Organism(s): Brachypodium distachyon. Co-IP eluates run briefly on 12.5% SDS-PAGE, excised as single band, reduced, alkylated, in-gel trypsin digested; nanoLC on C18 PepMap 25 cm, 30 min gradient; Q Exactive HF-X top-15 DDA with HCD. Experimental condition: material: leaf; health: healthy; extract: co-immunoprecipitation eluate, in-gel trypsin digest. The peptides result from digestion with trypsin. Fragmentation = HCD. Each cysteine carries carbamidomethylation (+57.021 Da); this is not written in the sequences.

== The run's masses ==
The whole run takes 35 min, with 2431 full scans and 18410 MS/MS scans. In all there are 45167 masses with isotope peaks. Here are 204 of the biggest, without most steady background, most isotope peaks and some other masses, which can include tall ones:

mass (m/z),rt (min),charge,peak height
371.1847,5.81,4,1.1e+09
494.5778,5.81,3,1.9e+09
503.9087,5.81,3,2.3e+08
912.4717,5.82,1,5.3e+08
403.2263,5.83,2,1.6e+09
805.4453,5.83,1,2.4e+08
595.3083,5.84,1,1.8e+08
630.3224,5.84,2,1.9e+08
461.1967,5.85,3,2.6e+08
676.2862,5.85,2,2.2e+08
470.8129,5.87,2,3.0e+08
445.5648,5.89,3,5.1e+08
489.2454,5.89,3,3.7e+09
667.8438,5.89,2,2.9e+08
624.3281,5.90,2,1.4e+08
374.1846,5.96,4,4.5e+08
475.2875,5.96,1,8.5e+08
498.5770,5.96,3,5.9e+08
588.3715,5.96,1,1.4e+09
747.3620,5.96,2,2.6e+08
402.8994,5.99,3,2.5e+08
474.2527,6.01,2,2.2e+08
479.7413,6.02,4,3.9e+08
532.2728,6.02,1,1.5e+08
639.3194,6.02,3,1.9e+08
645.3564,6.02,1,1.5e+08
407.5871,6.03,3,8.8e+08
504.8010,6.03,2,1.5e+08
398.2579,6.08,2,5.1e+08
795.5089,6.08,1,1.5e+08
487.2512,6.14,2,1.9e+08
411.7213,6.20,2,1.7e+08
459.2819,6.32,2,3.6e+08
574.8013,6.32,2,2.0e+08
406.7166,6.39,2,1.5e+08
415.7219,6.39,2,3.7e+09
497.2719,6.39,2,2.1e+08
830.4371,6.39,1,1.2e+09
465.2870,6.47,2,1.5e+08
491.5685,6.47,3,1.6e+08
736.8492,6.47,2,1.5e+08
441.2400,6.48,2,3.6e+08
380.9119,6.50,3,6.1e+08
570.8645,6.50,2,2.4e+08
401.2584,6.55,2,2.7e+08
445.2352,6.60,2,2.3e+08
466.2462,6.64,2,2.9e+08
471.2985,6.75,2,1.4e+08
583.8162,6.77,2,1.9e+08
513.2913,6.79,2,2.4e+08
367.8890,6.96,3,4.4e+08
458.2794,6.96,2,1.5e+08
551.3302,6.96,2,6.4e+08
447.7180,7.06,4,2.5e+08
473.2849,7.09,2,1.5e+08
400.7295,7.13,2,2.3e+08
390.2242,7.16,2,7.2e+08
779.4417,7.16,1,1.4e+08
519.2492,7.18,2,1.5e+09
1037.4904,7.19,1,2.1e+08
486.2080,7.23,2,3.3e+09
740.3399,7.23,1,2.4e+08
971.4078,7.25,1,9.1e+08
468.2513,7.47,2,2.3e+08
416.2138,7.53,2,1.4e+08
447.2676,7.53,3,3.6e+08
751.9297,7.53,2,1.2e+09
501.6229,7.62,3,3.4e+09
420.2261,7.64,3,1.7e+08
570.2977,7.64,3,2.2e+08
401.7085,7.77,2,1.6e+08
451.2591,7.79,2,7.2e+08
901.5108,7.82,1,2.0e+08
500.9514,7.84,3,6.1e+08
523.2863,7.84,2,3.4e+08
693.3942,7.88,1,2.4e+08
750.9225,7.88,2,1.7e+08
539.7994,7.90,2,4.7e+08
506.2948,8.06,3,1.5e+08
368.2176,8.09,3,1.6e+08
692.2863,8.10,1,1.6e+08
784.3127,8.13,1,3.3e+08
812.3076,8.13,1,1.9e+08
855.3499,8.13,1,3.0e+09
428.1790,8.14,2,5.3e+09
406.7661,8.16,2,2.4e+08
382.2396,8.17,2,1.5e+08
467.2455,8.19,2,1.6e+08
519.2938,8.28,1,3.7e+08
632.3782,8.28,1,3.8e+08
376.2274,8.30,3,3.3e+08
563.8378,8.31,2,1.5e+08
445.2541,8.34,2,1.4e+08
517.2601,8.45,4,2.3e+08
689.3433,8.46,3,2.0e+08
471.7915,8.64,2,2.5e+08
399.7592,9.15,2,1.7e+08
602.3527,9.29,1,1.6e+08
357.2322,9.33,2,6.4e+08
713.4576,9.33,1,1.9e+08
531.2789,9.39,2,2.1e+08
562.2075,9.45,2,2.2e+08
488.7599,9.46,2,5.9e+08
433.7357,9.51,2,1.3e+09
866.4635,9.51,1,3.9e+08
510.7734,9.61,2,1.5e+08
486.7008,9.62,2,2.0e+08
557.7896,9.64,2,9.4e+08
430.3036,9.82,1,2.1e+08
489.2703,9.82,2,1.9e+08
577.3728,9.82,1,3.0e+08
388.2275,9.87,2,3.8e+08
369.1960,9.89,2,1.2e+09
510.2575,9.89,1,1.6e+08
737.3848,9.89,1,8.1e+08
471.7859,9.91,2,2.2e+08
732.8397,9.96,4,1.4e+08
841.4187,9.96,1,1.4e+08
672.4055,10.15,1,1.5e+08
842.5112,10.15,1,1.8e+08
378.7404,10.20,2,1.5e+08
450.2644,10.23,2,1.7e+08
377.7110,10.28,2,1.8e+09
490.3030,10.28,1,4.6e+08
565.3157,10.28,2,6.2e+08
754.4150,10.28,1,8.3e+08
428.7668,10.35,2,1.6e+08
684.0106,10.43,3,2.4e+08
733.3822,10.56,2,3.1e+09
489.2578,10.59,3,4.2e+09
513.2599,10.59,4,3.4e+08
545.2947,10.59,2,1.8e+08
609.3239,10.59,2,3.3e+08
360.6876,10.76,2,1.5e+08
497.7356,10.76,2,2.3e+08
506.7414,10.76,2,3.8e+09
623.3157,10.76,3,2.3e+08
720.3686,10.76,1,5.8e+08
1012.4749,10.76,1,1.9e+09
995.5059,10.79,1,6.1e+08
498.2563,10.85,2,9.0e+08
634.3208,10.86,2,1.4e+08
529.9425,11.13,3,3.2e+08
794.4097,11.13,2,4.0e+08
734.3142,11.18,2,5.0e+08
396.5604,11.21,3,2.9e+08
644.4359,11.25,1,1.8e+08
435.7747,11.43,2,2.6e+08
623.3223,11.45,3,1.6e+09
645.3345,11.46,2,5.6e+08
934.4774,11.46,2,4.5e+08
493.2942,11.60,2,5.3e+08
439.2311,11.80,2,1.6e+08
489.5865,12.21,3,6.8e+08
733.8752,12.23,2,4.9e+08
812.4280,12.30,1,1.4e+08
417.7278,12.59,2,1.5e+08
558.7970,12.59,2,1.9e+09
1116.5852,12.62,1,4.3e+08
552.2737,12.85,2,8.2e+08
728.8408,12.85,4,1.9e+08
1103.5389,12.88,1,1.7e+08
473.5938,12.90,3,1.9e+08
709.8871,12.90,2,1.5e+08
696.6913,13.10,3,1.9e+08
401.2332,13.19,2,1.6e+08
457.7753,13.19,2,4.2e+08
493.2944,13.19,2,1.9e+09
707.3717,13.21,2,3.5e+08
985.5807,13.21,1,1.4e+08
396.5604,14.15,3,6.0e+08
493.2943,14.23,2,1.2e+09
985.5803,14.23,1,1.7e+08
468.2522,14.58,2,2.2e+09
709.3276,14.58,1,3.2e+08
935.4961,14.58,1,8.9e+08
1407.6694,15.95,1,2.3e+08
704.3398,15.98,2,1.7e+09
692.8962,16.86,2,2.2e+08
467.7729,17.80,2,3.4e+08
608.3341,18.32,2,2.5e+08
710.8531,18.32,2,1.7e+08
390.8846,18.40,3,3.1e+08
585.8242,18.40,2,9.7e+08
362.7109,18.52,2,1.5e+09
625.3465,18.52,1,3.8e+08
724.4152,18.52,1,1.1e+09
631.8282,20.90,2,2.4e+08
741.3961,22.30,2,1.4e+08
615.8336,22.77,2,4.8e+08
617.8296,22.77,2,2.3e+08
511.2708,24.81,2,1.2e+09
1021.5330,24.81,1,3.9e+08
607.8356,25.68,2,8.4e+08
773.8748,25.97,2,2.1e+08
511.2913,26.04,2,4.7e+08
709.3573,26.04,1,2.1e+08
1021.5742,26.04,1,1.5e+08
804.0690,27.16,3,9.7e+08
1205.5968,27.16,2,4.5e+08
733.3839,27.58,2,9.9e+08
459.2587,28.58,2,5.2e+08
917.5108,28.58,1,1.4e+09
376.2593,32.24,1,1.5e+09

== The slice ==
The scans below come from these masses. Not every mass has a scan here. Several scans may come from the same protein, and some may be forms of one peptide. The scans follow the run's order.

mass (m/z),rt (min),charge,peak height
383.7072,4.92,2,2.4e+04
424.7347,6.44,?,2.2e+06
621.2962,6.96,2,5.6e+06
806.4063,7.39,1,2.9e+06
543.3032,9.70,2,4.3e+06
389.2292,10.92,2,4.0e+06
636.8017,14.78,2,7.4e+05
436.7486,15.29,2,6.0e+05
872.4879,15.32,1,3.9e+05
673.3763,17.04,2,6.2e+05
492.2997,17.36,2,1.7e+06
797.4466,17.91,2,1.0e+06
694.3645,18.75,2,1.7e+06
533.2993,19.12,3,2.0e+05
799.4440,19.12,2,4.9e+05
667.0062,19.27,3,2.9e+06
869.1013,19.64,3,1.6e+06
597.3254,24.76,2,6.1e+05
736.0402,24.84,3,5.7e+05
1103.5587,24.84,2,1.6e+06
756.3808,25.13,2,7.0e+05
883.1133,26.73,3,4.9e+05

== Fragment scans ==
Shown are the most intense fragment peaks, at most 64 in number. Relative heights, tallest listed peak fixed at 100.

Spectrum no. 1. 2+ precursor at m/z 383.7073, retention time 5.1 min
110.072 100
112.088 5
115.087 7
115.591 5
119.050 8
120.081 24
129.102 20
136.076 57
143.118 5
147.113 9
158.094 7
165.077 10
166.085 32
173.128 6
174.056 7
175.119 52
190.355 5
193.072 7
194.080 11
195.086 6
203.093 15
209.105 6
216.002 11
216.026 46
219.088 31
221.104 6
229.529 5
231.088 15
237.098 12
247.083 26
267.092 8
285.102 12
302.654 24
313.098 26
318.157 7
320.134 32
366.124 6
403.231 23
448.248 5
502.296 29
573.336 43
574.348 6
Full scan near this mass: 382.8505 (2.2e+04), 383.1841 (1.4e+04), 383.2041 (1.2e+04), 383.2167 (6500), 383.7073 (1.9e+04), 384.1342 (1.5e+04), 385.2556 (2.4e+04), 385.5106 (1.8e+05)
Leading candidate: no reliable match

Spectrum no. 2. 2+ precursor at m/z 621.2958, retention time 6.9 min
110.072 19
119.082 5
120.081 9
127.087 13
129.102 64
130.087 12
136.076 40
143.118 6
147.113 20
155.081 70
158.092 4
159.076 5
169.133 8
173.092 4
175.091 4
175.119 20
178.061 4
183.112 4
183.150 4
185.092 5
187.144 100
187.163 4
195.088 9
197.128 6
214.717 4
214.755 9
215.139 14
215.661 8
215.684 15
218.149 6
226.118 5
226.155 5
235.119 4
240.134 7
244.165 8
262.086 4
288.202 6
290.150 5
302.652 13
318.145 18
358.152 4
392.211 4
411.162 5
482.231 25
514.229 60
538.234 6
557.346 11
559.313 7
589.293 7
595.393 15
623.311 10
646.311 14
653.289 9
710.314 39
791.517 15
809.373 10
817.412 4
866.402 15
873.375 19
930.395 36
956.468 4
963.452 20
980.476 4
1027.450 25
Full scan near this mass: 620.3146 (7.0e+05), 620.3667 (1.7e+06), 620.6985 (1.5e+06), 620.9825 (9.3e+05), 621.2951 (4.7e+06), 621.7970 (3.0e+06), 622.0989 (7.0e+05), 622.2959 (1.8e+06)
Leading candidate: TIPGYGGGM(ox)SSAK - 99%
From: enoyl-[acyl-carrier-protein] reductase (NADH) (LOC100824053, I1GXN7)
Peak identities:
110.072 19 unassigned
119.082 5 unassigned
120.081 9 unassigned
127.087 13 int PG-CO
129.102 64 y1-H2O+
130.087 12 y1-NH3+
136.076 40 Y immonium
143.118 6 unassigned
147.113 20 y1+
155.081 70 int PG
158.092 4 unassigned
159.076 5 int SA
169.133 8 unassigned
173.092 4 unassigned
175.091 4 unassigned
175.119 20 unassigned
178.061 4 unassigned
183.112 4 unassigned
183.150 4 unassigned
185.092 5 unassigned
187.144 100 a2+
187.163 4 unassigned
195.088 9 unassigned
197.128 6 b2-H2O+
214.717 4 unassigned
214.755 9 unassigned
215.139 14 b2+
215.661 8 unassigned
215.684 15 unassigned
218.149 6 y2+
226.118 5 unassigned
226.155 5 unassigned
235.119 4 unassigned
240.134 7 unassigned
244.165 8 unassigned
262.086 4 int GGM(ox)
288.202 6 unassigned
290.150 5 unassigned
302.652 13 unassigned
318.145 18 y7-H2O++
358.152 4 unassigned
392.211 4 y4+
411.162 5 unassigned
482.231 25 y11-CH4SO++
514.229 60 y11++
538.234 6 unassigned
557.346 11 unassigned
559.313 7 unassigned
589.293 7 b6+
595.393 15 unassigned
623.311 10 unassigned
646.311 14 b7+
653.289 9 y7+
710.314 39 y8+
791.517 15 unassigned
809.373 10 y9-CH4SO+
817.412 4 unassigned
866.402 15 y10-CH4SO+
873.375 19 y9+
930.395 36 y10+
956.468 4 unassigned
963.452 20 y11-CH4SO+
980.476 4 unassigned
1027.450 25 y11+

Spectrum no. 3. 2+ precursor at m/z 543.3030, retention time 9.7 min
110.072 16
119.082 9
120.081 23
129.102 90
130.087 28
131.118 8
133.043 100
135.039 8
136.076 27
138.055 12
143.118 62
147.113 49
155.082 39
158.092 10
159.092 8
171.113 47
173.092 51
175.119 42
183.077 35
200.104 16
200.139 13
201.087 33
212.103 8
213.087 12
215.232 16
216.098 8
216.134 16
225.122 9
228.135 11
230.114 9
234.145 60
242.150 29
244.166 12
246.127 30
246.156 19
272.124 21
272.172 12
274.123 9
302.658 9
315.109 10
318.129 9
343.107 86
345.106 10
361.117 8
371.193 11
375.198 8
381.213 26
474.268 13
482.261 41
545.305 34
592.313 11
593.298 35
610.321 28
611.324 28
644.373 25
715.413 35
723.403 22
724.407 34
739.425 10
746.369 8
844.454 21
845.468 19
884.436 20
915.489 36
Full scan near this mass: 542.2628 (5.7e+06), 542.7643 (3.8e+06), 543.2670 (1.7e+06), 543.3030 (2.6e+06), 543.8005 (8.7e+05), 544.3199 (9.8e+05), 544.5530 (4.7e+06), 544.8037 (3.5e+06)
Leading candidate: AVAEAVAVEAR - 99%
From: Fibronectin type III-like domain-containing protein (LOC100836300, A0A0Q3P4M8)
Peak identities:
110.072 16 unassigned
119.082 9 unassigned
120.081 23 unassigned
129.102 90 unassigned
130.087 28 unassigned
131.118 8 unassigned
133.043 100 unassigned
135.039 8 unassigned
136.076 27 unassigned
138.055 12 unassigned
143.118 62 a2+
147.113 49 unassigned
155.082 39 unassigned
158.092 10 y1-NH3+
159.092 8 unassigned
171.113 47 b2+
173.092 51 unassigned
175.119 42 y1+
183.077 35 unassigned
200.104 16 unassigned
200.139 13 unassigned
201.087 33 unassigned
212.103 8 unassigned
213.087 12 unassigned
215.232 16 unassigned
216.098 8 unassigned
216.134 16 unassigned
225.122 9 unassigned
228.135 11 unassigned
230.114 9 unassigned
234.145 60 unassigned
242.150 29 b3+
244.166 12 unassigned
246.127 30 unassigned
246.156 19 y2+
272.124 21 int AEA
272.172 12 unassigned
274.123 9 unassigned
302.658 9 unassigned
315.109 10 unassigned
318.129 9 unassigned
343.107 86 unassigned
345.106 10 unassigned
361.117 8 unassigned
371.193 11 b4+
375.198 8 y3+
381.213 26 unassigned
474.268 13 y4+
482.261 41 unassigned
545.305 34 y5+
592.313 11 unassigned
593.298 35 unassigned
610.321 28 unassigned
611.324 28 unassigned
644.373 25 y6+
715.413 35 y7+
723.403 22 unassigned
724.407 34 unassigned
739.425 10 unassigned
746.369 8 unassigned
844.454 21 y8+
845.468 19 unassigned
884.436 20 unassigned
915.489 36 y9+

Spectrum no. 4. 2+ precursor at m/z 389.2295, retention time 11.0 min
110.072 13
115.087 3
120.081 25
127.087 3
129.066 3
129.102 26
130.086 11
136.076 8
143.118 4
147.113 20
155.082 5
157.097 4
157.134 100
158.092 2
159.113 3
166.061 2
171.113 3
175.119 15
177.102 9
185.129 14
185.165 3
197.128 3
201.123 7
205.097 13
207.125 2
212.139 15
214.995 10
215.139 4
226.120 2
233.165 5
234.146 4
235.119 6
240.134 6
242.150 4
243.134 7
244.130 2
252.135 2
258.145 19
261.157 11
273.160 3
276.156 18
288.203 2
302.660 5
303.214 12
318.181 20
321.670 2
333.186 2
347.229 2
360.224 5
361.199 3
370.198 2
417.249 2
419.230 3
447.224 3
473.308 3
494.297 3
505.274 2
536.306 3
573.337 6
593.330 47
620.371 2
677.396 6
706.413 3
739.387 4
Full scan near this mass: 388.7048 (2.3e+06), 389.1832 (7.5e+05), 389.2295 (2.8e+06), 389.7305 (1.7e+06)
Leading candidate: AIGFIEK - 75%
From: enoyl-[acyl-carrier-protein] reductase (NADH) (LOC100824053, I1GXN7), if the peptide is right
Peak identities:
110.072 13 unassigned
115.087 3 unassigned
120.081 25 F immonium
127.087 3 unassigned
129.066 3 unassigned
129.102 26 y1-H2O+
130.086 11 y1-NH3+
136.076 8 unassigned
143.118 4 int IG-CO
147.113 20 y1+
155.082 5 unassigned
157.097 4 unassigned
157.134 100 a2+
158.092 2 unassigned
159.113 3 unassigned
166.061 2 unassigned
171.113 3 int IG
175.119 15 unassigned
177.102 9 int GF-CO
185.129 14 b2+
185.165 3 unassigned
197.128 3 unassigned
201.123 7 unassigned
205.097 13 int GF
207.125 2 unassigned
212.139 15 unassigned
214.995 10 unassigned
215.139 4 int IE-CO
226.120 2 unassigned
233.165 5 unassigned
234.146 4 unassigned
235.119 6 unassigned
240.134 6 unassigned
242.150 4 b3+
243.134 7 int IE
244.130 2 unassigned
252.135 2 unassigned
258.145 19 y2-H2O+
261.157 11 unassigned
273.160 3 unassigned
276.156 18 y2+
288.203 2 unassigned
302.660 5 unassigned
303.214 12 unassigned
318.181 20 int IGF
321.670 2 unassigned
333.186 2 unassigned
347.229 2 unassigned
360.224 5 unassigned
361.199 3 unassigned
370.198 2 unassigned
417.249 2 unassigned
419.230 3 unassigned
447.224 3 int GFIE
473.308 3 unassigned
494.297 3 unassigned
505.274 2 unassigned
536.306 3 y4+
573.337 6 unassigned
593.330 47 y5+
620.371 2 unassigned
677.396 6 unassigned
706.413 3 y6+
739.387 4 unassigned
Likely co-fragmented peptide: VGFLVNK, 2+, precursor 388.74. Ions: 157.097 is b2+, 261.157 is y2+, 360.224 is y3+, 417.249 is b4+, 473.308 is y4+, 677.396 is y6+

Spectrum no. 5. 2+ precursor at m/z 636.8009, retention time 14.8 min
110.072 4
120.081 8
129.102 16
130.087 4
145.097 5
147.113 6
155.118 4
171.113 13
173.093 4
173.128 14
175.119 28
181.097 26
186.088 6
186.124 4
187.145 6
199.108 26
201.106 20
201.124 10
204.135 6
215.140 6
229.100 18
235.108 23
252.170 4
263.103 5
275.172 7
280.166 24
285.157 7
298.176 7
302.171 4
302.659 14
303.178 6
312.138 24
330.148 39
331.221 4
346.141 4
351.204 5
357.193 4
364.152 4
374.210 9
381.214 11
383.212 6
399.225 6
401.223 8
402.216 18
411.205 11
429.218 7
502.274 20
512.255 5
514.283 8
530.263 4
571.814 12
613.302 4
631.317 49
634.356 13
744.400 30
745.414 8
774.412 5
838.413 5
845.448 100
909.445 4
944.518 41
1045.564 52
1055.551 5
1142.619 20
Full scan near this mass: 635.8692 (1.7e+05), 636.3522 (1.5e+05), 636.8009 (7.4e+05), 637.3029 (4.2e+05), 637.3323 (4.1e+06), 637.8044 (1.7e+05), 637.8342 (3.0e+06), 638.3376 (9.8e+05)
Leading candidate: DFTAGM(ox)PYVAGK - 90%
From: Beta-glucosidase (LOC100845030, A0A0Q3GQG2)
Peak identities:
110.072 4 unassigned
120.081 8 F immonium
129.102 16 y1-H2O+
130.087 4 y1-NH3+
145.097 5 unassigned
147.113 6 y1+
155.118 4 unassigned
171.113 13 unassigned
173.093 4 unassigned
173.128 14 unassigned
175.119 28 unassigned
181.097 26 unassigned
186.088 6 unassigned
186.124 4 y2-H2O+
187.145 6 unassigned
199.108 26 unassigned
201.106 20 unassigned
201.124 10 unassigned
204.135 6 y2+
215.140 6 unassigned
229.100 18 unassigned
235.108 23 a2+
252.170 4 unassigned
263.103 5 b2+
275.172 7 y3+
280.166 24 unassigned
285.157 7 unassigned
298.176 7 unassigned
302.171 4 unassigned
302.659 14 unassigned
303.178 6 unassigned
312.138 24 unassigned
330.148 39 unassigned
331.221 4 unassigned
346.141 4 b3-H2O+
351.204 5 unassigned
357.193 4 unassigned
364.152 4 b3+
374.210 9 unassigned
381.214 11 unassigned
383.212 6 unassigned
399.225 6 unassigned
401.223 8 unassigned
402.216 18 unassigned
411.205 11 unassigned
429.218 7 unassigned
502.274 20 unassigned
512.255 5 unassigned
514.283 8 unassigned
530.263 4 unassigned
571.814 12 unassigned
613.302 4 unassigned
631.317 49 unassigned
634.356 13 y6+
744.400 30 unassigned
745.414 8 unassigned
774.412 5 y8-CH4SO+
838.413 5 y8+
845.448 100 y9-CH4SO+
909.445 4 y9+
944.518 41 unassigned
1045.564 52 unassigned
1055.551 5 unassigned
1142.619 20 unassigned

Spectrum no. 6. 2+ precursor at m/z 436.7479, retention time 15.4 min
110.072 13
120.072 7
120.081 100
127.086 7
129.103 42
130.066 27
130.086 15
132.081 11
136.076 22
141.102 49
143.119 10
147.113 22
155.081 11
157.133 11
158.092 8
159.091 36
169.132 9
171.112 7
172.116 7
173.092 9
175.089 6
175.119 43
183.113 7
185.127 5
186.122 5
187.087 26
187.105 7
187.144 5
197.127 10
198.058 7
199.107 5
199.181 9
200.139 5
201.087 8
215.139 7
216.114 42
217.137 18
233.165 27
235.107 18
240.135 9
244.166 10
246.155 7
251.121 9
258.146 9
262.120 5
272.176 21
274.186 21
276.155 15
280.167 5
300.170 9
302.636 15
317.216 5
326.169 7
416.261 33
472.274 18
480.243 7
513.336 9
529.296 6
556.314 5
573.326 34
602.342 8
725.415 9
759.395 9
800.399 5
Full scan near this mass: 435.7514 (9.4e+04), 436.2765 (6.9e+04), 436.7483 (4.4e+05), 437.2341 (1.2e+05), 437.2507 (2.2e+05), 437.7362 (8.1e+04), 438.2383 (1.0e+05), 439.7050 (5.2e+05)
Leading candidate: LWTPVEK - 85%
From: Beta-hexosaminidase (LOC100838983, I1HJE5)
Peak identities:
110.072 13 unassigned
120.072 7 unassigned
120.081 100 unassigned
127.086 7 unassigned
129.103 42 y1-H2O+
130.066 27 unassigned
130.086 15 y1-NH3+
132.081 11 unassigned
136.076 22 unassigned
141.102 49 unassigned
143.119 10 unassigned
147.113 22 y1+
155.081 11 unassigned
157.133 11 unassigned
158.092 8 unassigned
159.091 36 W immonium
169.132 9 unassigned
171.112 7 unassigned
172.116 7 unassigned
173.092 9 unassigned
175.089 6 unassigned
175.119 43 unassigned
183.113 7 unassigned
185.127 5 unassigned
186.122 5 unassigned
187.087 26 unassigned
187.105 7 unassigned
187.144 5 unassigned
197.127 10 unassigned
198.058 7 unassigned
199.107 5 unassigned
199.181 9 unassigned
200.139 5 unassigned
201.087 8 unassigned
215.139 7 unassigned
216.114 42 unassigned
217.137 18 unassigned
233.165 27 unassigned
235.107 18 unassigned
240.135 9 unassigned
244.166 10 unassigned
246.155 7 unassigned
251.121 9 unassigned
258.146 9 y2-H2O+
262.120 5 unassigned
272.176 21 a2+
274.186 21 unassigned
276.155 15 y2+
280.167 5 unassigned
300.170 9 b2+
302.636 15 unassigned
317.216 5 unassigned
326.169 7 unassigned
416.261 33 unassigned
472.274 18 y4+
480.243 7 unassigned
513.336 9 unassigned
529.296 6 unassigned
556.314 5 unassigned
573.326 34 y5+
602.342 8 unassigned
725.415 9 unassigned
759.395 9 y6+
800.399 5 unassigned

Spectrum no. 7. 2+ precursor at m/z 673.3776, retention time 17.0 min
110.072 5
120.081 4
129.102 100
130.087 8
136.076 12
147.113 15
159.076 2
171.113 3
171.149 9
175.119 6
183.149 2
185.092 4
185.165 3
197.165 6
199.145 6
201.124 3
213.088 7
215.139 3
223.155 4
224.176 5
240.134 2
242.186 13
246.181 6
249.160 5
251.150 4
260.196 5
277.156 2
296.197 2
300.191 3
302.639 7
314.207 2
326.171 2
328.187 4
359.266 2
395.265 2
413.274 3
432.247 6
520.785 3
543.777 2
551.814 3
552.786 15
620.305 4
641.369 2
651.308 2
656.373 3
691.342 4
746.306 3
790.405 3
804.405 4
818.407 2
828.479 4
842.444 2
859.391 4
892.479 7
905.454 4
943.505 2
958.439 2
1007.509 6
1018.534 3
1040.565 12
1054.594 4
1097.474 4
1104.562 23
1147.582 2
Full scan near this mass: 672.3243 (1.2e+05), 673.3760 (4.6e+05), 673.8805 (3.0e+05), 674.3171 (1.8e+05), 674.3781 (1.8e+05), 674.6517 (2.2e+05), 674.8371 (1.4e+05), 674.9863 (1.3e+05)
Leading candidate: KLPDGSLM(ox)EIVK - 99%
From: enoyl-[acyl-carrier-protein] reductase (NADH) (LOC100824053, I1GXN7)
Peak identities:
110.072 5 unassigned
120.081 4 unassigned
129.102 100 y1-H2O+
130.087 8 y1-NH3+
136.076 12 unassigned
147.113 15 y1+
159.076 2 unassigned
171.113 3 unassigned
171.149 9 unassigned
175.119 6 unassigned
183.149 2 unassigned
185.092 4 unassigned
185.165 3 unassigned
197.165 6 unassigned
199.145 6 unassigned
201.124 3 unassigned
213.088 7 unassigned
215.139 3 unassigned
223.155 4 unassigned
224.176 5 b2-H2O+
240.134 2 unassigned
242.186 13 b2+
246.181 6 y2+
249.160 5 unassigned
251.150 4 unassigned
260.196 5 unassigned
277.156 2 unassigned
296.197 2 unassigned
300.191 3 unassigned
302.639 7 unassigned
314.207 2 unassigned
326.171 2 int LPD
328.187 4 unassigned
359.266 2 y3+
395.265 2 unassigned
413.274 3 unassigned
432.247 6 unassigned
520.785 3 y10-CH4SO++
543.777 2 y10-H2O++
551.814 3 unassigned
552.786 15 y10++
620.305 4 unassigned
641.369 2 unassigned
651.308 2 unassigned
656.373 3 unassigned
691.342 4 unassigned
746.306 3 unassigned
790.405 3 unassigned
804.405 4 unassigned
818.407 2 unassigned
828.479 4 y8-CH4SO+
842.444 2 unassigned
859.391 4 unassigned
892.479 7 y8+
905.454 4 unassigned
943.505 2 y9-CH4SO+
958.439 2 unassigned
1007.509 6 y9+
1018.534 3 unassigned
1040.565 12 y10-CH4SO+
1054.594 4 unassigned
1097.474 4 unassigned
1104.562 23 y10+
1147.582 2 unassigned

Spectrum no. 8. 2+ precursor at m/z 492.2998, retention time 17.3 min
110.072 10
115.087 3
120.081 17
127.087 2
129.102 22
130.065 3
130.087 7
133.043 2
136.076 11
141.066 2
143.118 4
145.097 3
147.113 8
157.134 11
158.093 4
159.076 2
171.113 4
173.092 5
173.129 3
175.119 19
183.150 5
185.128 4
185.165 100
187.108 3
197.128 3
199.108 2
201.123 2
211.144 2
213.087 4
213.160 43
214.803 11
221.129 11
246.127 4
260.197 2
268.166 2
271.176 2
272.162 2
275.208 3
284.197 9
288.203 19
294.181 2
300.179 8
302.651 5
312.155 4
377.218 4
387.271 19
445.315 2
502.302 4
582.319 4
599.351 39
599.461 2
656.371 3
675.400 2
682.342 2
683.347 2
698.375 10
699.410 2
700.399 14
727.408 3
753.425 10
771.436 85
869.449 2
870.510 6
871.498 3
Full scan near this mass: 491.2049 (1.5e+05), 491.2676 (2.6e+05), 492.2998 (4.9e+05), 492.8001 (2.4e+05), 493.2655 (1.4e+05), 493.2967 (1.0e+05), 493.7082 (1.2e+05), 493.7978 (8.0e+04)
Leading candidate: LVATPDVLR - 99%
From: Beta-glucosidase (LOC100845030, A0A0Q3GQG2)
Peak identities:
110.072 10 unassigned
115.087 3 unassigned
120.081 17 unassigned
127.087 2 unassigned
129.102 22 unassigned
130.065 3 unassigned
130.087 7 unassigned
133.043 2 unassigned
136.076 11 unassigned
141.066 2 unassigned
143.118 4 int VA-CO
145.097 3 int AT-CO
147.113 8 unassigned
157.134 11 unassigned
158.093 4 y1-NH3+
159.076 2 unassigned
171.113 4 int VA
173.092 5 int AT
173.129 3 unassigned
175.119 19 y1+
183.150 5 unassigned
185.128 4 unassigned
185.165 100 a2+
187.108 3 unassigned
197.128 3 unassigned
199.108 2 int TP
201.123 2 unassigned
211.144 2 unassigned
213.087 4 int PD
213.160 43 b2+
214.803 11 unassigned
221.129 11 unassigned
246.127 4 unassigned
260.197 2 unassigned
268.166 2 unassigned
271.176 2 y2-NH3+
272.162 2 int VAT
275.208 3 unassigned
284.197 9 b3+
288.203 19 y2+
294.181 2 unassigned
300.179 8 y5++
302.651 5 unassigned
312.155 4 int PDV
377.218 4 y7-H2O++
387.271 19 y3+
445.315 2 unassigned
502.302 4 y4+
582.319 4 y5-NH3+
599.351 39 y5+
599.461 2 unassigned
656.371 3 unassigned
675.400 2 unassigned
682.342 2 unassigned
683.347 2 unassigned
698.375 10 unassigned
699.410 2 unassigned
700.399 14 y6+
727.408 3 unassigned
753.425 10 y7-H2O+
771.436 85 y7+
869.449 2 unassigned
870.510 6 y8+
871.498 3 unassigned

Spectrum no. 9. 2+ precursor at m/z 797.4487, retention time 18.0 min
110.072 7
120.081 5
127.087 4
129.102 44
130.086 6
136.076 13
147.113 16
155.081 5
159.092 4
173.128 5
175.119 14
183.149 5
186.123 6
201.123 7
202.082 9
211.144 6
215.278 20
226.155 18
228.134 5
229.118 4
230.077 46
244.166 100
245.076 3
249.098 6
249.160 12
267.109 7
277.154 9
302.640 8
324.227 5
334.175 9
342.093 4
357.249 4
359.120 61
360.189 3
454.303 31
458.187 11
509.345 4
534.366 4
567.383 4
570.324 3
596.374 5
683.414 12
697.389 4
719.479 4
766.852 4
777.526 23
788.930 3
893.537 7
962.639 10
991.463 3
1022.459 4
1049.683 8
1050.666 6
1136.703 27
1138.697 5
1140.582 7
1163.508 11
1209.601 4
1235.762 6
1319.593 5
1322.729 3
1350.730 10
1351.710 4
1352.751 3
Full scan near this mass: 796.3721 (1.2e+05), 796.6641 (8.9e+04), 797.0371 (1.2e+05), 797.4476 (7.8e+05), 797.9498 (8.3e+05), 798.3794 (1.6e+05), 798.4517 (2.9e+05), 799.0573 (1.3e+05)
Leading candidate: NDEVSSGKPLLPLPK - 99%
From: Beta-glucosidase (LOC100845030, A0A0Q3GQG2)
Peak identities:
110.072 7 unassigned
120.081 5 unassigned
127.087 4 unassigned
129.102 44 y1-H2O+
130.086 6 y1-NH3+
136.076 13 unassigned
147.113 16 y1+
155.081 5 unassigned
159.092 4 unassigned
173.128 5 unassigned
175.119 14 unassigned
183.149 5 int PL-CO
186.123 6 int GK
201.123 7 int EV-CO
202.082 9 a2+
211.144 6 int PL
215.278 20 unassigned
226.155 18 y2-H2O+
228.134 5 unassigned
229.118 4 int EV
230.077 46 b2+
244.166 100 y2+
245.076 3 int DE
249.098 6 unassigned
249.160 12 unassigned
267.109 7 unassigned
277.154 9 unassigned
302.640 8 unassigned
324.227 5 int PLL
334.175 9 unassigned
342.093 4 b3-NH3+
357.249 4 y3+
359.120 61 b3+
360.189 3 int SSGK
454.303 31 y4+
458.187 11 b4+
509.345 4 unassigned
534.366 4 int PLLPL
567.383 4 y5+
570.324 3 unassigned
596.374 5 unassigned
683.414 12 unassigned
697.389 4 unassigned
719.479 4 unassigned
766.852 4 unassigned
777.526 23 y7+
788.930 3 precursor-NH3++
893.537 7 unassigned
962.639 10 y9+
991.463 3 unassigned
1022.459 4 unassigned
1049.683 8 y10+
1050.666 6 unassigned
1136.703 27 y11+
1138.697 5 unassigned
1140.582 7 b11+
1163.508 11 unassigned
1209.601 4 unassigned
1235.762 6 y12+
1319.593 5 unassigned
1322.729 3 a13+
1350.730 10 b13+
1351.710 4 unassigned
1352.751 3 unassigned

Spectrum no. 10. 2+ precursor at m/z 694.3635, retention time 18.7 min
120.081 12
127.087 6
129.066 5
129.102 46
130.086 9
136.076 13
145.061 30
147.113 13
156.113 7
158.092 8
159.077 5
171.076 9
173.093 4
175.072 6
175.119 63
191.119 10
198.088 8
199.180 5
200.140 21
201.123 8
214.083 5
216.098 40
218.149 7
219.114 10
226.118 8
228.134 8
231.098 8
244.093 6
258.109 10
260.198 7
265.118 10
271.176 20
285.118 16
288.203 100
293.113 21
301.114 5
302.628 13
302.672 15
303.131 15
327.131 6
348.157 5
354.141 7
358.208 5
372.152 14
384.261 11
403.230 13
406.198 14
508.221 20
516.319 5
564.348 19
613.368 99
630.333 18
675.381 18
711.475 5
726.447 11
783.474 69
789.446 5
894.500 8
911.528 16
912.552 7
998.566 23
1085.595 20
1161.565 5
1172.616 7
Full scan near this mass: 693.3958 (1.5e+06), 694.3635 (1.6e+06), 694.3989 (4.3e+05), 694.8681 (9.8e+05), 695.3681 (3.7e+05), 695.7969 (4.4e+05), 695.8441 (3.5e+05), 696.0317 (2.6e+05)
Leading candidate: SGASSSQGLPIDLR - 99%
From: enoyl-[acyl-carrier-protein] reductase (NADH) (LOC100824053, I1GXN7)
Peak identities:
120.081 12 unassigned
127.087 6 unassigned
129.066 5 int GA
129.102 46 unassigned
130.086 9 unassigned
136.076 13 unassigned
145.061 30 b2+
147.113 13 unassigned
156.113 7 unassigned
158.092 8 y1-NH3+
159.077 5 int AS
171.076 9 unassigned
173.093 4 unassigned
175.072 6 int SS
175.119 63 y1+
191.119 10 unassigned
198.088 8 b3-H2O+
199.180 5 unassigned
200.140 21 unassigned
201.123 8 unassigned
214.083 5 unassigned
216.098 40 b3+
218.149 7 unassigned
219.114 10 unassigned
226.118 8 unassigned
228.134 8 unassigned
231.098 8 unassigned
244.093 6 unassigned
258.109 10 unassigned
260.198 7 unassigned
265.118 10 unassigned
271.176 20 y2-NH3+
285.118 16 b4-H2O+
288.203 100 y2+
293.113 21 unassigned
301.114 5 unassigned
302.628 13 unassigned
302.672 15 unassigned
303.131 15 b4+
327.131 6 unassigned
348.157 5 unassigned
354.141 7 unassigned
358.208 5 unassigned
372.152 14 b5-H2O+
384.261 11 unassigned
403.230 13 y3+
406.198 14 unassigned
508.221 20 unassigned
516.319 5 y4+
564.348 19 unassigned
613.368 99 y5+
630.333 18 unassigned
675.381 18 unassigned
711.475 5 unassigned
726.447 11 y6+
783.474 69 y7+
789.446 5 unassigned
894.500 8 y8-NH3+
911.528 16 y8+
912.552 7 unassigned
998.566 23 y9+
1085.595 20 y10+
1161.565 5 unassigned
1172.616 7 unassigned

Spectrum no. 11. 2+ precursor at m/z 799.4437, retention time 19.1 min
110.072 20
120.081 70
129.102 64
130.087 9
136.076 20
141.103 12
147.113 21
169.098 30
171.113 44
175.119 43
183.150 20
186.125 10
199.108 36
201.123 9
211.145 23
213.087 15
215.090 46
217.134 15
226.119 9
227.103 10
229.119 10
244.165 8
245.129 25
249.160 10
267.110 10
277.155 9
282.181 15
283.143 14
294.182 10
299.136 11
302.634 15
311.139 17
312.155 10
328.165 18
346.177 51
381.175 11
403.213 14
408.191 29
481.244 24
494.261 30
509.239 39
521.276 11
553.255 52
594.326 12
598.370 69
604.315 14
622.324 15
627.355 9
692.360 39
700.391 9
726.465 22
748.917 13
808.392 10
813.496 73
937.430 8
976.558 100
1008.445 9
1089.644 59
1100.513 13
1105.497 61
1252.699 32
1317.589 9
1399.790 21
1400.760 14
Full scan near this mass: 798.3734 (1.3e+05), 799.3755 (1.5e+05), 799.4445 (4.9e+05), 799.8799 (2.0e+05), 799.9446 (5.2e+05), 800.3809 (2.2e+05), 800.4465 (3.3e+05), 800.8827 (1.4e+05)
Leading candidate: TPFYLYSKPQVVR - 99%
From: diaminopimelate decarboxylase (LOC100834023, A0A0Q3F4Y2)
Peak identities:
110.072 20 unassigned
120.081 70 F immonium
129.102 64 unassigned
130.087 9 unassigned
136.076 20 Y immonium
141.103 12 unassigned
147.113 21 unassigned
169.098 30 unassigned
171.113 44 a2+
175.119 43 y1+
183.150 20 unassigned
186.125 10 unassigned
199.108 36 b2+
201.123 9 unassigned
211.145 23 unassigned
213.087 15 unassigned
215.090 46 unassigned
217.134 15 int PF-CO
226.119 9 int PQ
227.103 10 unassigned
229.119 10 unassigned
244.165 8 unassigned
245.129 25 int PF
249.160 10 int YL-CO
267.110 10 unassigned
277.155 9 int YL
282.181 15 unassigned
283.143 14 int FY-CO
294.182 10 unassigned
299.136 11 unassigned
302.634 15 unassigned
311.139 17 int FY
312.155 10 unassigned
328.165 18 b3-H2O+
346.177 51 b3+
381.175 11 unassigned
403.213 14 unassigned
408.191 29 int PFY
481.244 24 a4+
494.261 30 unassigned
509.239 39 b4+
521.276 11 int PFYL
553.255 52 unassigned
594.326 12 a5+
598.370 69 y5+
604.315 14 b5-H2O+
622.324 15 b5+
627.355 9 unassigned
692.360 39 unassigned
700.391 9 y11++
726.465 22 y6+
748.917 13 y12++
808.392 10 unassigned
813.496 73 y7+
937.430 8 unassigned
976.558 100 y8+
1008.445 9 unassigned
1089.644 59 y9+
1100.513 13 unassigned
1105.497 61 unassigned
1252.699 32 y10+
1317.589 9 unassigned
1399.790 21 y11+
1400.760 14 unassigned

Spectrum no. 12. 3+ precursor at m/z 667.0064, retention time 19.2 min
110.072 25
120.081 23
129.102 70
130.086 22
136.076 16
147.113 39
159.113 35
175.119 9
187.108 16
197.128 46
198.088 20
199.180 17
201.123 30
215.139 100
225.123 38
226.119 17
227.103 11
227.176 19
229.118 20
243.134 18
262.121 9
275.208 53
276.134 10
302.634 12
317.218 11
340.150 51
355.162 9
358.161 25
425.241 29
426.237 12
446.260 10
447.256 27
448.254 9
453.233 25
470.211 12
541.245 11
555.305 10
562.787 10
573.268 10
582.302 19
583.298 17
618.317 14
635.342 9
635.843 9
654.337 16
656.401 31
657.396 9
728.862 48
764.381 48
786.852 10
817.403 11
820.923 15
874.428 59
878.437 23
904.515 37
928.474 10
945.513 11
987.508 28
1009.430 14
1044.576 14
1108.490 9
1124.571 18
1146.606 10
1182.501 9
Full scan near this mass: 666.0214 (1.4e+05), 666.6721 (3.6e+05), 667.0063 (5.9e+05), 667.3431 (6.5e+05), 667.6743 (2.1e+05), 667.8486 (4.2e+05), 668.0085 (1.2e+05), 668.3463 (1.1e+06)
Leading candidate: no confident match

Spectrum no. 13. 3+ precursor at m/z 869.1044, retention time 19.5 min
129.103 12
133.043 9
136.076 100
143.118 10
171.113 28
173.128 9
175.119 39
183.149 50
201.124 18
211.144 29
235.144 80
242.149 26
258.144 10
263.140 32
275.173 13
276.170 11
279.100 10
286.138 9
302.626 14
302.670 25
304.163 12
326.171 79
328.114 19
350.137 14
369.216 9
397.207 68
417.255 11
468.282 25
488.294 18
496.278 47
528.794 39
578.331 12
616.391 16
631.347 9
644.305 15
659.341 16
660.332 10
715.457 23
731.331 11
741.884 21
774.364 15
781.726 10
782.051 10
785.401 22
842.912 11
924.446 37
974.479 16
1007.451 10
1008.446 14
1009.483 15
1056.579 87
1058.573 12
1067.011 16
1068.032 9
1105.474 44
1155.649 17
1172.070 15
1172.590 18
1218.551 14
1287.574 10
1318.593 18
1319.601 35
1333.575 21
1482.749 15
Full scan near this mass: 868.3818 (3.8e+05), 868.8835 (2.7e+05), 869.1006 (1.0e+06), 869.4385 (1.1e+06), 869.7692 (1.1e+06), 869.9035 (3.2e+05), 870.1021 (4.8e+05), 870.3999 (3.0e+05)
Leading candidate: VYPLDAVYDSPDDVPEDVKANKR - 99%
From: enoyl-[acyl-carrier-protein] reductase (NADH) (LOC100824053, I1GXN7)
Peak identities:
129.103 12 unassigned
133.043 9 unassigned
136.076 100 Y immonium
143.118 10 int AV-CO
171.113 28 int AV
173.128 9 unassigned
175.119 39 y1+
183.149 50 int PL-CO
201.124 18 unassigned
211.144 29 int PL
235.144 80 a2+
242.149 26 unassigned
258.144 10 unassigned
263.140 32 b2+
275.173 13 unassigned
276.170 11 unassigned
279.100 10 int YD
286.138 9 int DAV
302.626 14 unassigned
302.670 25 unassigned
304.163 12 unassigned
326.171 79 int PLD
328.114 19 int PDD
350.137 14 unassigned
369.216 9 unassigned
397.207 68 int PLDA
417.255 11 y3+
468.282 25 unassigned
488.294 18 y4+
496.278 47 int PLDAV
528.794 39 y9++
578.331 12 y10++
616.391 16 y5+
631.347 9 a6+
644.305 15 unassigned
659.341 16 b6+
660.332 10 unassigned
715.457 23 y6+
731.331 11 unassigned
741.884 21 y13++
774.364 15 unassigned
781.726 10 y21+++
782.051 10 unassigned
785.401 22 y14++
842.912 11 y15++
924.446 37 y16++
974.479 16 unassigned
1007.451 10 unassigned
1008.446 14 unassigned
1009.483 15 unassigned
1056.579 87 y9+
1058.573 12 unassigned
1067.011 16 y19++
1068.032 9 unassigned
1105.474 44 unassigned
1155.649 17 y10+
1172.070 15 y21++
1172.590 18 unassigned
1218.551 14 unassigned
1287.574 10 unassigned
1318.593 18 unassigned
1319.601 35 unassigned
1333.575 21 unassigned
1482.749 15 y13+

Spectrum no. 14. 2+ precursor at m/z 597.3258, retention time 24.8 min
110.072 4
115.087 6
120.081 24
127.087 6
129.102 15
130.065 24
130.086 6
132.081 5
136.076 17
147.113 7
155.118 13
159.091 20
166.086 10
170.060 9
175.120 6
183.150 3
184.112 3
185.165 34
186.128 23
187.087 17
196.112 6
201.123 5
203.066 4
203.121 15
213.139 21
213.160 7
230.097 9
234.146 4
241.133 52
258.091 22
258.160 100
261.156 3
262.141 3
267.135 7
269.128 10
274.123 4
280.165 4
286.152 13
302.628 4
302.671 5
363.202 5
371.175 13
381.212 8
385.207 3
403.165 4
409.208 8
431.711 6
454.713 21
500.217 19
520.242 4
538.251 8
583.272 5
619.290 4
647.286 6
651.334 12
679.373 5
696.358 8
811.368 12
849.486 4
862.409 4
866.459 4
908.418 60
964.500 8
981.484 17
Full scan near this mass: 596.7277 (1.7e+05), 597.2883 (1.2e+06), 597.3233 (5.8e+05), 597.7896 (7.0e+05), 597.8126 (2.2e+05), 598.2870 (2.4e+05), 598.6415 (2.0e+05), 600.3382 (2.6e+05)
Leading candidate: VIDGILSDFSK - 99%
From: Beta-hexosaminidase (LOC100838983, I1HJE5)
Peak identities:
110.072 4 unassigned
115.087 6 unassigned
120.081 24 F immonium
127.087 6 unassigned
129.102 15 y1-H2O+
130.065 24 unassigned
130.086 6 y1-NH3+
132.081 5 unassigned
136.076 17 unassigned
147.113 7 y1+
155.118 13 unassigned
159.091 20 unassigned
166.086 10 unassigned
170.060 9 unassigned
175.120 6 unassigned
183.150 3 unassigned
184.112 3 unassigned
185.165 34 a2+
186.128 23 unassigned
187.087 17 unassigned
196.112 6 unassigned
201.123 5 unassigned
203.066 4 unassigned
203.121 15 unassigned
213.139 21 unassigned
213.160 7 b2+
230.097 9 unassigned
234.146 4 y2+
241.133 52 unassigned
258.091 22 unassigned
258.160 100 unassigned
261.156 3 unassigned
262.141 3 unassigned
267.135 7 unassigned
269.128 10 unassigned
274.123 4 unassigned
280.165 4 unassigned
286.152 13 unassigned
302.628 4 unassigned
302.671 5 unassigned
363.202 5 y3-H2O+
371.175 13 unassigned
381.212 8 y3+
385.207 3 b4+
403.165 4 unassigned
409.208 8 unassigned
431.711 6 unassigned
454.713 21 unassigned
500.217 19 unassigned
520.242 4 unassigned
538.251 8 unassigned
583.272 5 y5+
619.290 4 unassigned
647.286 6 unassigned
651.334 12 unassigned
679.373 5 unassigned
696.358 8 y6+
811.368 12 unassigned
849.486 4 unassigned
862.409 4 unassigned
866.459 4 y8+
908.418 60 unassigned
964.500 8 unassigned
981.484 17 y9+

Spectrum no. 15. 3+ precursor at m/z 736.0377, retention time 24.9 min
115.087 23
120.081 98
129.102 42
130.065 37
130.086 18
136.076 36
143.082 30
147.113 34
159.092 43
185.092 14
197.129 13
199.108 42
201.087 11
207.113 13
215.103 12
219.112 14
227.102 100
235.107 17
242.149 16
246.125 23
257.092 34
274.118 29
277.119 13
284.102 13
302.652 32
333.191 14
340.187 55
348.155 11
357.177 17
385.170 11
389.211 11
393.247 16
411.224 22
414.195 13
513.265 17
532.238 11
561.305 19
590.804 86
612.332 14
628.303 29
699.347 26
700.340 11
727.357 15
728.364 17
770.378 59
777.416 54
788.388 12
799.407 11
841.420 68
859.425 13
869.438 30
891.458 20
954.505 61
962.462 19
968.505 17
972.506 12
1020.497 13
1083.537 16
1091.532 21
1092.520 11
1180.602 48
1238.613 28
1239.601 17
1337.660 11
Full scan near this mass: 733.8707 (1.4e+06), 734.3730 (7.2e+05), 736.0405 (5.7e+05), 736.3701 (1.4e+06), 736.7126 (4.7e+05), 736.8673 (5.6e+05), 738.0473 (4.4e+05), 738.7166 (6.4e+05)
Leading candidate: AAVDPSTQVVFAENPSAEFVK - 99%
From: Beta-glucosidase (LOC100845030, A0A0Q3GQG2)
Peak identities:
115.087 23 a2+
120.081 98 F immonium
129.102 42 y1-H2O+
130.065 37 unassigned
130.086 18 y1-NH3+
136.076 36 unassigned
143.082 30 b2+
147.113 34 y1+
159.092 43 unassigned
185.092 14 unassigned
197.129 13 y3++
199.108 42 unassigned
201.087 11 unassigned
207.113 13 unassigned
215.103 12 unassigned
219.112 14 unassigned
227.102 100 unassigned
235.107 17 unassigned
242.149 16 b3+
246.125 23 unassigned
257.092 34 unassigned
274.118 29 unassigned
277.119 13 unassigned
284.102 13 unassigned
302.652 32 unassigned
333.191 14 unassigned
340.187 55 unassigned
348.155 11 int FAE
357.177 17 b4+
385.170 11 int PSAE
389.211 11 y7++
393.247 16 y3+
411.224 22 unassigned
414.195 13 unassigned
513.265 17 int PSTQV
532.238 11 int PSAEF
561.305 19 unassigned
590.804 86 unassigned
612.332 14 int PSTQVV
628.303 29 unassigned
699.347 26 unassigned
700.340 11 unassigned
727.357 15 unassigned
728.364 17 unassigned
770.378 59 b8+
777.416 54 y7+
788.388 12 unassigned
799.407 11 unassigned
841.420 68 unassigned
859.425 13 unassigned
869.438 30 b9+
891.458 20 y8+
954.505 61 unassigned
962.462 19 unassigned
968.505 17 b10+
972.506 12 unassigned
1020.497 13 y9+
1083.537 16 unassigned
1091.532 21 y10+
1092.520 11 unassigned
1180.602 48 unassigned
1238.613 28 y11+
1239.601 17 unassigned
1337.660 11 y12+

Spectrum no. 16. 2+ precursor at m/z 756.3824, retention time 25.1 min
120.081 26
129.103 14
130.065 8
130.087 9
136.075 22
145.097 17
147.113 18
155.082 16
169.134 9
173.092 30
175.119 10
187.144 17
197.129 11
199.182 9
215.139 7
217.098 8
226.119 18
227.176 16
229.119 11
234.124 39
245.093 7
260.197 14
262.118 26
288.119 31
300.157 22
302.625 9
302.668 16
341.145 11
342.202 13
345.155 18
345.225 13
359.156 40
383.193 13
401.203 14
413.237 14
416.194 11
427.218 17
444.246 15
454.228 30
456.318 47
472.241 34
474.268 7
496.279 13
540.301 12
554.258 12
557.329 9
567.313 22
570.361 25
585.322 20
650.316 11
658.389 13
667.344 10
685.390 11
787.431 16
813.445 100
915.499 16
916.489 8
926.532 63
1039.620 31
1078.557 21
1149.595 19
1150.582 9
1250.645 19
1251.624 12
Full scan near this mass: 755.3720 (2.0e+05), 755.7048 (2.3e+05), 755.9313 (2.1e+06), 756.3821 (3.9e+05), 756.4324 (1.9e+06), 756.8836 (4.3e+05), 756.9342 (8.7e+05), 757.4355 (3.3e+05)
Leading candidate: NFTAYQEALEGLR - 99%
From: diaminopimelate decarboxylase (LOC100834023, A0A0Q3F4Y2)
Peak identities:
120.081 26 F immonium
129.103 14 unassigned
130.065 8 unassigned
130.087 9 unassigned
136.075 22 Y immonium
145.097 17 unassigned
147.113 18 unassigned
155.082 16 unassigned
169.134 9 unassigned
173.092 30 unassigned
175.119 10 y1+
187.144 17 unassigned
197.129 11 unassigned
199.182 9 unassigned
215.139 7 unassigned
217.098 8 unassigned
226.119 18 unassigned
227.176 16 unassigned
229.119 11 unassigned
234.124 39 a2+
245.093 7 b2-NH3+
260.197 14 unassigned
262.118 26 b2+
288.119 31 unassigned
300.157 22 int LEG
302.625 9 unassigned
302.668 16 unassigned
341.145 11 unassigned
342.202 13 unassigned
345.155 18 b3-H2O+
345.225 13 y3+
359.156 40 unassigned
383.193 13 unassigned
401.203 14 unassigned
413.237 14 int LEGL
416.194 11 b4-H2O+
427.218 17 unassigned
444.246 15 unassigned
454.228 30 unassigned
456.318 47 unassigned
472.241 34 unassigned
474.268 7 y4+
496.279 13 unassigned
540.301 12 unassigned
554.258 12 unassigned
557.329 9 unassigned
567.313 22 unassigned
570.361 25 unassigned
585.322 20 unassigned
650.316 11 unassigned
658.389 13 y6+
667.344 10 unassigned
685.390 11 unassigned
787.431 16 y7+
813.445 100 unassigned
915.499 16 y8+
916.489 8 unassigned
926.532 63 unassigned
1039.620 31 unassigned
1078.557 21 y9+
1149.595 19 y10+
1150.582 9 unassigned
1250.645 19 y11+
1251.624 12 unassigned
Likely co-fragmented peptide: ATADLLLGADNPVIK, 2+, precursor 755.93. Ions: 147.113 is y1+, 173.092 is b2+, 260.197 is y2+, 359.156 is b4+, 456.318 is y4+, 472.241 is b5+, 570.361 is y5+, 585.322 is b6+, 685.390 is y6+, 813.445 is y8+, 926.532 is y9+, 1039.620 is y10+

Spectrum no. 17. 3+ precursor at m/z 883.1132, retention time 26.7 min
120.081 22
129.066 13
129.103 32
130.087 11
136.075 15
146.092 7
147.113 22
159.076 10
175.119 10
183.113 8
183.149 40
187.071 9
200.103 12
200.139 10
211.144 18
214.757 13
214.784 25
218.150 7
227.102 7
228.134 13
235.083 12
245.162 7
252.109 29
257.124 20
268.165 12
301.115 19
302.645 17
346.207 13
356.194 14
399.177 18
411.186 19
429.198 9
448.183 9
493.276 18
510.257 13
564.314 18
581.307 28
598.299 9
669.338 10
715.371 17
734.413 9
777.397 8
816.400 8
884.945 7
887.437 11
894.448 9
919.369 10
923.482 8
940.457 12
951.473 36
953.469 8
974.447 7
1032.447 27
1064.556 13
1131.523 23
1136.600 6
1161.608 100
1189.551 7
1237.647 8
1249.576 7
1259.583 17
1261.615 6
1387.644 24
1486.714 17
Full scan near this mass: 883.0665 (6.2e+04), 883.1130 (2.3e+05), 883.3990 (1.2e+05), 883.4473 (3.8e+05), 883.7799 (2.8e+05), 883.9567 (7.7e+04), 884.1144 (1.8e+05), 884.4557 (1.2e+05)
Leading candidate: DANFYGGHGIVGAQVPLGCGLAFAQK - 98%
From: Pyruvate dehydrogenase E1 component subunit alpha (LOC100841947, I1IFG3)
Peak identities:
120.081 22 F immonium
129.066 13 int GA
129.103 32 y1-H2O+
130.087 11 y1-NH3+
136.075 15 Y immonium
146.092 7 unassigned
147.113 22 y1+
159.076 10 a2+
175.119 10 unassigned
183.113 8 unassigned
183.149 40 int PL-CO
187.071 9 b2+
200.103 12 int AQ
200.139 10 int QV-CO
211.144 18 int PL
214.757 13 unassigned
214.784 25 unassigned
218.150 7 unassigned
227.102 7 unassigned
228.134 13 int QV
235.083 12 unassigned
245.162 7 unassigned
252.109 29 int GGH
257.124 20 int GAQ
268.165 12 int PLG
301.115 19 b3+
302.645 17 unassigned
346.207 13 y3+
356.194 14 int VGAQ
399.177 18 unassigned
411.186 19 unassigned
429.198 9 unassigned
448.183 9 b4+
493.276 18 y4+
510.257 13 unassigned
564.314 18 y5+
581.307 28 y11++
598.299 9 int PLGCGL
669.338 10 unassigned
715.371 17 unassigned
734.413 9 y7+
777.397 8 unassigned
816.400 8 unassigned
884.945 7 unassigned
887.437 11 unassigned
894.448 9 y8+
919.369 10 b9+
923.482 8 unassigned
940.457 12 unassigned
951.473 36 y9+
953.469 8 unassigned
974.447 7 unassigned
1032.447 27 b10+
1064.556 13 y10+
1131.523 23 b11+
1136.600 6 unassigned
1161.608 100 y11+
1189.551 7 unassigned
1237.647 8 unassigned
1249.576 7 unassigned
1259.583 17 b13+
1261.615 6 unassigned
1387.644 24 b14+
1486.714 17 b15+

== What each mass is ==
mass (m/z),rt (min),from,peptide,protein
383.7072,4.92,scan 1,unknown,-
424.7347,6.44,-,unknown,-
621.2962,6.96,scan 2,TIPGYGGGM(ox)SSAK,enoyl-[acyl-carrier-protein] reductase (NADH) (I1GXN7)
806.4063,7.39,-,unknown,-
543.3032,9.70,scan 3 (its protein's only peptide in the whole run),AVAEAVAVEAR,Fibronectin type III-like domain-containing protein (A0A0Q3P4M8) (rests on one peptide)
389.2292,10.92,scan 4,AIGFIEK (uncertain),"enoyl-[acyl-carrier-protein] reductase (NADH) (I1GXN7), if the peptide is right"
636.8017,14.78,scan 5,DFTAGM(ox)PYVAGK,Beta-glucosidase (A0A0Q3GQG2)
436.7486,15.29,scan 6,LWTPVEK,Beta-hexosaminidase (I1HJE5)
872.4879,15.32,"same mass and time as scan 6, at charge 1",LWTPVEK,Beta-hexosaminidase (I1HJE5)
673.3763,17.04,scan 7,KLPDGSLM(ox)EIVK,enoyl-[acyl-carrier-protein] reductase (NADH) (I1GXN7)
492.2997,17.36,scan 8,LVATPDVLR,Beta-glucosidase (A0A0Q3GQG2)
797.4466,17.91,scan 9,NDEVSSGKPLLPLPK,Beta-glucosidase (A0A0Q3GQG2)
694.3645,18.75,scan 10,SGASSSQGLPIDLR,enoyl-[acyl-carrier-protein] reductase (NADH) (I1GXN7)
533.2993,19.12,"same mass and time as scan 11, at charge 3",TPFYLYSKPQVVR,diaminopimelate decarboxylase (A0A0Q3F4Y2)
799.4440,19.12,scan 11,TPFYLYSKPQVVR,diaminopimelate decarboxylase (A0A0Q3F4Y2)
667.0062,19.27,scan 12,unknown,-
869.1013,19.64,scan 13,VYPLDAVYDSPDDVPEDVKANKR,enoyl-[acyl-carrier-protein] reductase (NADH) (I1GXN7)
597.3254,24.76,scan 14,VIDGILSDFSK,Beta-hexosaminidase (I1HJE5)
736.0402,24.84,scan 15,AAVDPSTQVVFAENPSAEFVK,Beta-glucosidase (A0A0Q3GQG2)
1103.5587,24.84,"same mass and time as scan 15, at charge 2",AAVDPSTQVVFAENPSAEFVK,Beta-glucosidase (A0A0Q3GQG2)
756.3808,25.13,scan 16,NFTAYQEALEGLR,diaminopimelate decarboxylase (A0A0Q3F4Y2)
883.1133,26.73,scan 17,DANFYGGHGIVGAQVPLGCGLAFAQK,Pyruvate dehydrogenase E1 component subunit alpha (I1IFG3)

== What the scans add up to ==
- Scans 2, 7, 10 and 13: 4 peptides of enoyl-[acyl-carrier-protein] reductase (NADH) (LOC100824053, I1GXN7). These scans cover residues 69-82, 138-172 and 259-271 of its 374 residues. Scan 4 may belong here too.
- Scans 5, 8, 9 and 15: 4 peptides of Beta-glucosidase (LOC100845030, A0A0Q3GQG2). These scans cover residues 105-113, 254-265, 461-475 and 520-540 of its 673 residues.
- Scans 6 and 14: 2 peptides of Beta-hexosaminidase (LOC100838983, I1HJE5). These scans cover residues 292-302 and 469-475 of its 521 residues.
- Scans 11 and 16: 2 peptides of diaminopimelate decarboxylase (LOC100834023, A0A0Q3F4Y2). These scans cover residues 110-135 of its 504 residues.